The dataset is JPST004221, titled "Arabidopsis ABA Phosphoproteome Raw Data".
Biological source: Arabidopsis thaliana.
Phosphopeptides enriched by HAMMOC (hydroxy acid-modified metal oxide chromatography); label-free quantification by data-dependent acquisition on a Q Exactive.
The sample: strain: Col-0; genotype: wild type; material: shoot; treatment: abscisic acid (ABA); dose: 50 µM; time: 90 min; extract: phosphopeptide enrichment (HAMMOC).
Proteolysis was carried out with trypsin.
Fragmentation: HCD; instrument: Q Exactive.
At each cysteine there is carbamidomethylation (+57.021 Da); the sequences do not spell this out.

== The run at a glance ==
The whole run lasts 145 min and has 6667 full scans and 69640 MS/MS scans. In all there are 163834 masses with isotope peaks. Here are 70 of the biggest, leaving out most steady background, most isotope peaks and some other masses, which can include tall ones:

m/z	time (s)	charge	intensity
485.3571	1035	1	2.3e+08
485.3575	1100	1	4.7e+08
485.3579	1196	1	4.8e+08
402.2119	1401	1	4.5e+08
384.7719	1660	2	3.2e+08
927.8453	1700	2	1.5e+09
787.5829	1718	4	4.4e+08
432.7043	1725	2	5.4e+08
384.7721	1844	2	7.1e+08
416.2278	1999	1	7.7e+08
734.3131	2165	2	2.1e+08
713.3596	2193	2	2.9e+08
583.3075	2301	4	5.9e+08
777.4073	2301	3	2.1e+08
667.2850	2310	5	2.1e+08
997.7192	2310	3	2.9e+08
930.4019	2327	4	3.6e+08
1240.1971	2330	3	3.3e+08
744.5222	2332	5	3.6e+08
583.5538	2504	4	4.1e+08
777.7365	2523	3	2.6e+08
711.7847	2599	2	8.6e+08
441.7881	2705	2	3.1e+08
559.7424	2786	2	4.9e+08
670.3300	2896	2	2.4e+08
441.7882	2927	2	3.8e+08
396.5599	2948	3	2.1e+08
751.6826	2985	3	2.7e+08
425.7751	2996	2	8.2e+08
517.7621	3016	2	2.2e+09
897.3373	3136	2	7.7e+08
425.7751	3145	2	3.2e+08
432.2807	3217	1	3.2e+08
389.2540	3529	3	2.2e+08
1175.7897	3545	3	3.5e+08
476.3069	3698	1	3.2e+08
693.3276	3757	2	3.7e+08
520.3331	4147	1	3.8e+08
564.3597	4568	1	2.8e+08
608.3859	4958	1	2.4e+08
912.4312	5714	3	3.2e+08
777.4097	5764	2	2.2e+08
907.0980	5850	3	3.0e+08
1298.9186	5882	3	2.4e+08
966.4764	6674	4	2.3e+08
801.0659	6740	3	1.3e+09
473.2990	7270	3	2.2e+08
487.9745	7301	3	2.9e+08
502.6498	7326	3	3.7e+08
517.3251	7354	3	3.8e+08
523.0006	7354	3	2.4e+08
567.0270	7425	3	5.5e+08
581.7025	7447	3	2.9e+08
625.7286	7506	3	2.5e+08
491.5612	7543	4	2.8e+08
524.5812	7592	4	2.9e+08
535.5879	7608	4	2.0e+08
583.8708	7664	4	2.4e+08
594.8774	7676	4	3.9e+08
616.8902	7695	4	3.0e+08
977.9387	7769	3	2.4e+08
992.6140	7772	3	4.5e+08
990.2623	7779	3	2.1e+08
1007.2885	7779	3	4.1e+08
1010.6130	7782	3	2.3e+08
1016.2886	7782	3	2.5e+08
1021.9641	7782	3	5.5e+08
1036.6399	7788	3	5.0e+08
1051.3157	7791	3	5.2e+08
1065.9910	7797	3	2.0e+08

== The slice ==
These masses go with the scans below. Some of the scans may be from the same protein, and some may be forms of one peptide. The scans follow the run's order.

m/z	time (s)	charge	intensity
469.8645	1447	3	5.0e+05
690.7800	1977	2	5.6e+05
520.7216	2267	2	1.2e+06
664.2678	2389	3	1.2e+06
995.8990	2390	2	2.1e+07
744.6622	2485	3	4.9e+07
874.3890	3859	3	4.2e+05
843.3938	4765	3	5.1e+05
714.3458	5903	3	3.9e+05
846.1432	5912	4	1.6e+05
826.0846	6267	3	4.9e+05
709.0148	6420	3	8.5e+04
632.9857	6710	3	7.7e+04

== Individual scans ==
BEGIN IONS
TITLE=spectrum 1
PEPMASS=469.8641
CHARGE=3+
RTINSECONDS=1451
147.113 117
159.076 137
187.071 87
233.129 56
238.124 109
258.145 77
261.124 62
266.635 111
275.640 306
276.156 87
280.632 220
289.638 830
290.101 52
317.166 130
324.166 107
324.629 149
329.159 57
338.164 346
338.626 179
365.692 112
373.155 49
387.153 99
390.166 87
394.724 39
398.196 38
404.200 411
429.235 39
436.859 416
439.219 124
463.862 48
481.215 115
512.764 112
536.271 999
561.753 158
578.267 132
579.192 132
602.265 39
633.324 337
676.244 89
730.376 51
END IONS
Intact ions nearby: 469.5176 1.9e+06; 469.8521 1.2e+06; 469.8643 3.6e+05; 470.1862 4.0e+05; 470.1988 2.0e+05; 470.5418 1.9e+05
Peptide: none found

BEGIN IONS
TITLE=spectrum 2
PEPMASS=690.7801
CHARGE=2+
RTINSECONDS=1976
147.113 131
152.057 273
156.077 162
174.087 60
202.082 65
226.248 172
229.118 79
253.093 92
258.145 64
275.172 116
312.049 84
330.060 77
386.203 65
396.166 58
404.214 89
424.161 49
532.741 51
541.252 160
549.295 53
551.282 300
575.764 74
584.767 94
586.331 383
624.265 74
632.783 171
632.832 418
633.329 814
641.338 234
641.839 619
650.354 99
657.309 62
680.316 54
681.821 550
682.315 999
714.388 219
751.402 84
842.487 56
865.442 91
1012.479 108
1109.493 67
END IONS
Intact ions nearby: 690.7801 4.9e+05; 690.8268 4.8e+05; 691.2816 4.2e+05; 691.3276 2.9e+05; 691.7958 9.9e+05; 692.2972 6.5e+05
Peptide: NSS[Phospho]M[Oxidation]NTVFEQK, probability 98%
What each peak is: 147.113 y1 | 174.087 a2 | 202.082 b2 | 258.145 y2-NH3 | 275.172 y2 | 386.203 y3-H2O | 404.214 y3 | 541.252 y9-H3PO4++ | 551.282 y4 | 584.767 y10-H3PO4++ | 633.329 y5-NH3 | 650.354 y5 | 751.402 y6 | 865.442 y7 | 1012.479 y8

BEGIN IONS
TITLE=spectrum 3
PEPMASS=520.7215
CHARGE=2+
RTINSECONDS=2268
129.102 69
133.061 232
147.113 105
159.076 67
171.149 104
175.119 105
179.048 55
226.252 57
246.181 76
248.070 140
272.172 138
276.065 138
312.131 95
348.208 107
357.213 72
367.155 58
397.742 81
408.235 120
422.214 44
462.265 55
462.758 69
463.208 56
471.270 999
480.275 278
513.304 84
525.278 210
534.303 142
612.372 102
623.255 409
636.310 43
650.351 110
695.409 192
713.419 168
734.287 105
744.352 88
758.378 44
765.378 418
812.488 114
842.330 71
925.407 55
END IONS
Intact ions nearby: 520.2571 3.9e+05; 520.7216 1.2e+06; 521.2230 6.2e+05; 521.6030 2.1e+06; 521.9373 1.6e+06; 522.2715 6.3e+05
Peptide: N[Deamidated]CDEFQVK, probability 99%
What each peak is: 129.102 y1-H2O | 147.113 y1 | 246.181 y2 | 248.070 a2 | 276.065 b2 | 357.213 y3-NH3 | 463.208 y7++ | 650.351 y5 | 765.378 y6 | 925.407 y7

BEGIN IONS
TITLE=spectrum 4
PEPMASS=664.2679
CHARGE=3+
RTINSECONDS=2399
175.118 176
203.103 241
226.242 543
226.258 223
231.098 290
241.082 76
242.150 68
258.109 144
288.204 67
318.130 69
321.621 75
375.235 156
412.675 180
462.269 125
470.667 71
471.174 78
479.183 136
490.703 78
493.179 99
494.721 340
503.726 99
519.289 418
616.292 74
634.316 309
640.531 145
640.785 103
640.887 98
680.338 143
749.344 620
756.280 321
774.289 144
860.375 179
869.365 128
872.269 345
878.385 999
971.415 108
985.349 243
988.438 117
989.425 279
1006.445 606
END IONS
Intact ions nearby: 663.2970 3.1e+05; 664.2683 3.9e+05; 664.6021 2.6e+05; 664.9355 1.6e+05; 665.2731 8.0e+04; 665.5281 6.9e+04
Peptide: TESSS[Phospho]ADNIQEDDGSSLR, probability 50% / TESS[Phospho]SADNIQEDDGSSLR, probability 45%
Localization is not certain.
What each peak is (best match): 175.118 y1 | 203.103 a2 | 231.098 b2 | 242.150 internal IQ | 258.109 internal QE | 288.204 y2 | 318.130 b3 | 375.235 y3 | 462.269 y4 | 494.721 y9-H2O++ | 503.726 y9++ | 519.289 y5 | 634.316 y6 | 749.344 y7 | 774.289 b8-H3PO4 | 860.375 y8-H2O | 872.269 b8 | 878.385 y8 | 985.349 b9 | 988.438 y9-H2O | 989.425 y9-NH3 | 1006.445 y9

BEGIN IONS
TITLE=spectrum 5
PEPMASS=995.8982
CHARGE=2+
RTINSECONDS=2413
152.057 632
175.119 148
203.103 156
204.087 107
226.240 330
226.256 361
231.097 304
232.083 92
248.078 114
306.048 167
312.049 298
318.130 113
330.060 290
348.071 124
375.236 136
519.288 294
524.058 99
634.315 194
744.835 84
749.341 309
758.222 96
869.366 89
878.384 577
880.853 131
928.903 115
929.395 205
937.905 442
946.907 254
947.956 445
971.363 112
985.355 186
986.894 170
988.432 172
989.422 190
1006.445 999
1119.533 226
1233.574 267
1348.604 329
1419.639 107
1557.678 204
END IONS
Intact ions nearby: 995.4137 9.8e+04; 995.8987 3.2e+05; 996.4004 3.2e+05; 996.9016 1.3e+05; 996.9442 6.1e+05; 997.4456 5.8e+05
Peptide: TESSS[Phospho]ADNIQEDDGSSLR, probability 75% / TESS[Phospho]SADNIQEDDGSSLR, probability 25%
Localization is not certain.
What each peak is (best match): 175.119 y1 | 203.103 a2 | 231.097 b2 | 318.130 b3 | 375.236 y3 | 519.288 y5 | 634.315 y6 | 744.835 y14-H3PO4++ | 749.341 y7 | 758.222 b7 | 878.384 y8 | 880.853 y16++ | 946.907 p-H3PO4++ | 985.355 b9 | 986.894 p-H2O++ | 988.432 y9-H2O | 989.422 y9-NH3 | 1006.445 y9 | 1119.533 y10 | 1233.574 y11 | 1348.604 y12 | 1419.639 y13

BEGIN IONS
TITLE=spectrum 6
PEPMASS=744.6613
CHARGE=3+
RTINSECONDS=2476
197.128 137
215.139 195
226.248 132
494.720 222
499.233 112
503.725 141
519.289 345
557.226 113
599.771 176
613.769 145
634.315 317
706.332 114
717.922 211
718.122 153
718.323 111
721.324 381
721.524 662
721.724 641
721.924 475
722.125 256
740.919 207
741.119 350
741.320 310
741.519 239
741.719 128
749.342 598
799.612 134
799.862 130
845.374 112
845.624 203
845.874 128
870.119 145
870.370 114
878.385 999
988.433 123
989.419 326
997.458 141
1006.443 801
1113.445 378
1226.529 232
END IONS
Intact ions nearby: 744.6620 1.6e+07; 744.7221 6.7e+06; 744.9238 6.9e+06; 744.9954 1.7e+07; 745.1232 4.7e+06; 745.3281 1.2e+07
Peptide: LKTES[Phospho]SSADNIQEDDGSSLR, probability 25% / LKTESSS[Phospho]ADNIQEDDGSSLR, probability 25% / LKTESS[Phospho]SADNIQEDDGSSLR, probability 25% / LKT[Phospho]ESSSADNIQEDDGSSLR, probability 15%
Localization is not certain.
What each peak is (best match): 494.720 y9-H2O++ | 503.725 y9++ | 519.289 y5 | 557.226 b10++ | 613.769 b11++ | 634.315 y6 | 749.342 y7 | 878.385 y8 | 988.433 y9-H2O | 989.419 y9-NH3 | 1006.443 y9 | 1113.445 b10 | 1226.529 b11

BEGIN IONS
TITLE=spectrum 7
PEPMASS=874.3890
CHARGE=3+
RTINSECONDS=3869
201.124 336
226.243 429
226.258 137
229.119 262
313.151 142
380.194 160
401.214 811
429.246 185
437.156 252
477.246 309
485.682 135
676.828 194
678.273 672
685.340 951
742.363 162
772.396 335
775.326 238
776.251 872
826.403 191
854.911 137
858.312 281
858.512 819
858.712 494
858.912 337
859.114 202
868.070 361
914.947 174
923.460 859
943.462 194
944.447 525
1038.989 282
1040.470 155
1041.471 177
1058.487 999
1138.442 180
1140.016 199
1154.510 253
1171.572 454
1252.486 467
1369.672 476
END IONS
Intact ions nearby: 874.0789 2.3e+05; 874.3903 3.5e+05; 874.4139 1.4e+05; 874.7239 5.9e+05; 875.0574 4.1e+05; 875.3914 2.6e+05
Peptide: S[Phospho]DKSDYPPPANPTLNGN[Deamidated]GNSLPER, probability 75% / S[Phospho]DKSDYPPPANPTLN[Deamidated]GNGNSLPER, probability 15%
What each peak is (best match): 201.124 internal SL | 313.151 b3-H3PO4 | 380.194 internal PPAN | 401.214 y3 | 437.156 b7++ | 477.246 internal PPPAN | 485.682 b8++ | 676.828 y13-NH3++ | 678.273 b6-H3PO4 | 685.340 y13++ | 742.363 y14++ | 772.396 y7 | 775.326 b7-H3PO4 | 776.251 b6 | 826.403 y16++ | 914.947 y18-NH3++ | 923.460 y18++ | 944.447 y9 | 1040.470 b10-H3PO4 | 1041.471 b10-H3PO4 13C | 1058.487 y10 | 1138.442 b10 | 1154.510 b11-H3PO4 | 1171.572 y11 | 1252.486 b11 | 1369.672 y13

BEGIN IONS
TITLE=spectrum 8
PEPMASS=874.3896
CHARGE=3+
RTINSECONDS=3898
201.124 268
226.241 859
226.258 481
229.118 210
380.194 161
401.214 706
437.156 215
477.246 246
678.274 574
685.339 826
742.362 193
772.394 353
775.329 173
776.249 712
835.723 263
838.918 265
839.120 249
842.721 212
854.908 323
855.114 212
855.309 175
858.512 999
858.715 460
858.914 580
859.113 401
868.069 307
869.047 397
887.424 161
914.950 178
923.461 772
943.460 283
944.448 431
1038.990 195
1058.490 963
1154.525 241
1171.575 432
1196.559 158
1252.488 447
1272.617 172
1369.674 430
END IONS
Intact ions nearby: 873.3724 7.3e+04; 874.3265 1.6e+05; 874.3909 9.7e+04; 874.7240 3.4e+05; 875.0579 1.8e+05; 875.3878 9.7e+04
Peptide: S[Phospho]DKSDYPPPANPTLNGN[Deamidated]GNSLPER, probability 85% / none of these, probability 15%
What each peak is: 201.124 internal SL | 380.194 internal PPAN | 401.214 y3 | 437.156 b7++ | 477.246 internal PPPAN | 678.274 b6-H3PO4 | 685.339 y13++ | 742.362 y14++ | 772.394 y7 | 775.329 b7-H3PO4 | 776.249 b6 | 887.424 y8 | 914.950 y18-NH3++ | 923.461 y18++ | 944.448 y9 | 1058.490 y10 | 1154.525 b11-H3PO4 | 1171.575 y11 | 1252.488 b11 | 1272.617 y12 | 1369.674 y13

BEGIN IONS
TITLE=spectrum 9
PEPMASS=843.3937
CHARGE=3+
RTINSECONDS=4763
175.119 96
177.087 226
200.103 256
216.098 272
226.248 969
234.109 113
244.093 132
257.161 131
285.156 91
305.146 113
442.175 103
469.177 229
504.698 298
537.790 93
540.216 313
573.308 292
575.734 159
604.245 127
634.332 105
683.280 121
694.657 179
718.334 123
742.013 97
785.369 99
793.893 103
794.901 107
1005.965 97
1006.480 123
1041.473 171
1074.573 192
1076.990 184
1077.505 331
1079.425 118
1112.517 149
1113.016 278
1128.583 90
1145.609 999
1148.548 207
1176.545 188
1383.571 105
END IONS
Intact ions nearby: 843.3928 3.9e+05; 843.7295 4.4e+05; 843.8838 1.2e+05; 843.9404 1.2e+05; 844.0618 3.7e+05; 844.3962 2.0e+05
Peptide: GAGVNLPHNTLAPCTT[Phospho]PTQAAAAGAS, probability 70% / GAGVNLPHNTLAPCT[Phospho]TPTQAAAAGAS, probability 20%
Localization is not certain.
What each peak is (best match): 177.087 y2 | 200.103 internal QA | 216.098 y3-H2O | 234.109 y3 | 257.161 a4 | 285.156 b4 | 305.146 y4 | 537.790 b11++ | 573.308 b12++ | 634.332 internal PHNTLA | 793.893 b16-H3PO4++ | 1005.965 b19++ | 1041.473 b20++ | 1074.573 b11 | 1076.990 b21++ | 1112.517 b22++ | 1113.016 b22++ 13C | 1128.583 b12-NH3 | 1145.609 b12 | 1176.545 b24++ | 1383.571 y14

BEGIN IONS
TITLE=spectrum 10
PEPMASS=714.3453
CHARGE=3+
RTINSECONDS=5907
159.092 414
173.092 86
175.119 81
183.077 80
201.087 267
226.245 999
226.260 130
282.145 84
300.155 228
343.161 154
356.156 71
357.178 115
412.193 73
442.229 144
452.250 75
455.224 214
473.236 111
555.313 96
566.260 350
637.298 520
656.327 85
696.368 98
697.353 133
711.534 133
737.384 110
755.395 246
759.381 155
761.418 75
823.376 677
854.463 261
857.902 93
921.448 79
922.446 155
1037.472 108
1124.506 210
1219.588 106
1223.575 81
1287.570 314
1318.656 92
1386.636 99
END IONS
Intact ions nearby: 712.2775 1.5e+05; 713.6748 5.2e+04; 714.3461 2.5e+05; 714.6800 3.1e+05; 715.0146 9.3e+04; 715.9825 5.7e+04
Peptide: EAVIGADVVYSDVWASM[Oxidation]GQK, probability 99%
What each peak is: 159.092 W immonium | 173.092 a2 | 183.077 b2-H2O | 201.087 b2 | 282.145 b3-H2O | 300.155 b3 | 343.161 internal GADV | 357.178 internal IGAD | 412.193 y7++ | 452.250 b5-H2O | 566.260 y5 | 637.298 y6 | 656.327 b7 | 737.384 b8-H2O | 755.395 b8 | 759.381 y7-CH4SO | 823.376 y7 | 854.463 b9 | 921.448 y17++ | 922.446 y8 | 1037.472 y9 | 1124.506 y10 | 1219.588 b12 | 1223.575 y11-CH4SO | 1287.570 y11 | 1318.656 b13 | 1386.636 y12

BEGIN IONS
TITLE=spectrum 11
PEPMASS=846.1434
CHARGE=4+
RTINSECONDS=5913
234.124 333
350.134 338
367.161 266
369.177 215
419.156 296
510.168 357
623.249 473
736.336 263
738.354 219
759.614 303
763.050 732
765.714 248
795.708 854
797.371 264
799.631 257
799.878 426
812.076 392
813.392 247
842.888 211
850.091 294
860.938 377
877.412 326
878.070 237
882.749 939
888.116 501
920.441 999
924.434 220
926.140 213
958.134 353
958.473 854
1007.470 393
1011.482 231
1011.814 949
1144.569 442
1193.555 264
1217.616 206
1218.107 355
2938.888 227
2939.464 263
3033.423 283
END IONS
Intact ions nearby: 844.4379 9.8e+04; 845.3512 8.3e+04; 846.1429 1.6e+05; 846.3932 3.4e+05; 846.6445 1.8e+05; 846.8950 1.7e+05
Peptide: DAYCLLNFGDSITTDHISPAGSIHKDS[Phospho]PAAK, probability 25% / DAYCLLNFGDSITTDHIS[Phospho]PAGSIHKDSPAAK, probability 20% / DAYCLLNFGDS[Phospho]ITTDHISPAGSIHKDSPAAK, probability 5% / none of these, probability 50%
Localization is not certain.
What each peak is (best match): 350.134 b3 | 510.168 b4 | 623.249 b5 | 736.336 b6 | 738.354 y21+++ | 795.708 y23+++ | 799.631 y29++++ | 799.878 y29++++ 13C | 882.749 y25+++ | 920.441 y26+++ | 958.134 y27+++ | 958.473 y27+++ 13C | 1011.482 y28+++ | 1217.616 y24-H3PO4++ | 1218.107 y24-H3PO4++ 13C

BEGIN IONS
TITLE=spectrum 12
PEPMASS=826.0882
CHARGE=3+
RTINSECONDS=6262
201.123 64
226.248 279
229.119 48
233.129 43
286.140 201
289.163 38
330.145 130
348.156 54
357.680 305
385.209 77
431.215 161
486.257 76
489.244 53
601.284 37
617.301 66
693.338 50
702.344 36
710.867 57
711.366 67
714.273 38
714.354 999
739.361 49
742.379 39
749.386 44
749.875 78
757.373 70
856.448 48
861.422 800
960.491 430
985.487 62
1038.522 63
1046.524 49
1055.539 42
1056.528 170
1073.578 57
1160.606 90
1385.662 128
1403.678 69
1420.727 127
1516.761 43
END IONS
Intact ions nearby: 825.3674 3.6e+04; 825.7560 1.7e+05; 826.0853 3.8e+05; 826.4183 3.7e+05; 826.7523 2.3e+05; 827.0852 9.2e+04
Peptide: GVEVTN[Deamidated]GVVEAPYSIVFPQAENR, probability 99%
What each peak is: 201.123 internal VT | 229.119 internal VE | 286.140 b3 | 289.163 y2 | 330.145 internal PYS-H2O | 348.156 internal PYS | 357.680 y6++ | 385.209 b4 | 431.215 y7++ | 486.257 b5 | 489.244 y4 | 601.284 b6 | 617.301 y5 | 710.867 y12++ | 711.366 y12++ 13C | 714.354 y6 | 739.361 b8-H2O | 757.373 b8 | 856.448 b9 | 861.422 y7 | 960.491 y8 | 985.487 b10 | 1038.522 b11-H2O | 1046.524 y19++ | 1056.528 b11 | 1073.578 y9 | 1160.606 y10 | 1385.662 b14-H2O | 1403.678 b14 | 1420.727 y12 | 1516.761 b15

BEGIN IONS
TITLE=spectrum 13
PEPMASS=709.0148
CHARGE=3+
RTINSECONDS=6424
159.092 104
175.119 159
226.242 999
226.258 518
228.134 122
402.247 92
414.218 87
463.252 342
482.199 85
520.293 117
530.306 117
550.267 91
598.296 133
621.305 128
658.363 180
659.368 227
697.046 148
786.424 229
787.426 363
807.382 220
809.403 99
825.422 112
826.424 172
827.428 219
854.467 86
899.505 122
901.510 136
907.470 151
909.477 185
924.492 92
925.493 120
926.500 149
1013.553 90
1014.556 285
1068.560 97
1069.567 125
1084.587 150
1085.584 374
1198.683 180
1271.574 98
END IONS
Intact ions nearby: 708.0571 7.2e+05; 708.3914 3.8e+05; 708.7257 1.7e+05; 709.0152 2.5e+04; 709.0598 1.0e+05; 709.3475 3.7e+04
Against scan 10, the neutral mass is about 15.99 Da lighter. Recurring here: scan 10's b9. Shifted by that mass: scan 10's y5 to 550.267, y6 to 621.305, y7 to 807.382, y11 to 1271.574.
Peptide: EAVIGADVVYSDVWASMGQK, probability 60% / none of these, probability 40%
What each peak is: 159.092 W immonium | 550.267 y5 | 621.305 y6 | 807.382 y7 | 854.467 b9 | 1271.574 y11
Likely interfering peptide: QNANAVLNVIANLQQQNLR [z=3] - 175.119 y1 | 402.247 y3 | 530.306 y4 | 598.296 b6 | 658.363 y5 | 786.424 y6 | 825.422 b8 | 899.505 y7 | 924.492 b9 | 1013.553 y8 | 1084.587 y9

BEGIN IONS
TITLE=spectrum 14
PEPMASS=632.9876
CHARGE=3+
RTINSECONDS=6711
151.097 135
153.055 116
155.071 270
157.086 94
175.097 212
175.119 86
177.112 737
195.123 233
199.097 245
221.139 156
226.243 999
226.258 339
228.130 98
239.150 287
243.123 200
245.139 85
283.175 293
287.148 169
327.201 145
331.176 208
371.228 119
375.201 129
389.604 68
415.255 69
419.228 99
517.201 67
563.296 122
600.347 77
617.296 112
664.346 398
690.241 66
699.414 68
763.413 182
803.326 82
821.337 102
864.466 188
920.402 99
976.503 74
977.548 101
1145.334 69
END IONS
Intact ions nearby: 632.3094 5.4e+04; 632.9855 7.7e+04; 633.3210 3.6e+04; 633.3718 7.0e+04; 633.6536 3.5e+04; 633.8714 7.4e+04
Peptide: DGM[Oxidation]TATDLVLTVTQM[Oxidation]LR, probability 90%
What each peak is: 175.119 y1 | 563.296 y4 | 600.347 y5-CH4SO | 664.346 y5 | 690.241 b7-H2O | 699.414 y6-CH4SO | 763.413 y6 | 803.326 b8-H2O | 821.337 b8 | 864.466 y7 | 920.402 b9 | 977.548 y8

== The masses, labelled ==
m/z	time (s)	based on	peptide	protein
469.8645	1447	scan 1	not assigned	-
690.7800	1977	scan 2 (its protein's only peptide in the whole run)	NSS[Phospho]M[Oxidation]NTVFEQK	RING finger family protein (Q9T023) (rests on one peptide)
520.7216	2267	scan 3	N[Deamidated]CDEFQVK	ACO1
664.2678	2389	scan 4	TESSS[Phospho]ADNIQEDDGSSLR (site uncertain)	At5g04420 (Q9LZ83)
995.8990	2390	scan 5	TESSS[Phospho]ADNIQEDDGSSLR (site uncertain)	At5g04420 (Q9LZ83)
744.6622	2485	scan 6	LKTES[Phospho]SSADNIQEDDGSSLR (site uncertain)	At5g04420 (Q9LZ83)
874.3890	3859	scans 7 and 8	S[Phospho]DKSDYPPPANPTLNGN[Deamidated]GNSLPER	At5g04420 (Q9LZ83)
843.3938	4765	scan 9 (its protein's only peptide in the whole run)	GAGVNLPHNTLAPCTT[Phospho]PTQAAAAGAS (site uncertain)	PP2C64 (rests on one peptide)
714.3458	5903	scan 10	EAVIGADVVYSDVWASM[Oxidation]GQK	OTC
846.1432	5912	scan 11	DAYCLLNFGDSITTDHISPAGSIHKDS[Phospho]PAAK (only a guess)	ACO1, if the peptide is right
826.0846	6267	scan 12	GVEVTN[Deamidated]GVVEAPYSIVFPQAENR	OTC
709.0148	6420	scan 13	EAVIGADVVYSDVWASMGQK (uncertain)	OTC, if the peptide is right
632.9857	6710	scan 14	DGM[Oxidation]TATDLVLTVTQM[Oxidation]LR	ACO1

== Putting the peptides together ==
- Scans 3 and 14: 2 peptides of Aconitate hydratase 1 (ACO1, Q42560). These scans cover residues 53-60 and 257-273 of its 898 residues. Scan 11 may belong here too.
- Scans 4, 5, 6, 7 and 8: 3 peptides of At5g04420 (T32M21_20, Q9LZ83). These scans cover residues 77-96 and 373-396 of its 514 residues.
- Scans 10 and 12: 2 peptides of Ornithine transcarbamylase, chloroplastic (OTC, O50039). These scans cover residues 282-301 and 339-361 of its 375 residues. Scan 13 may belong here too.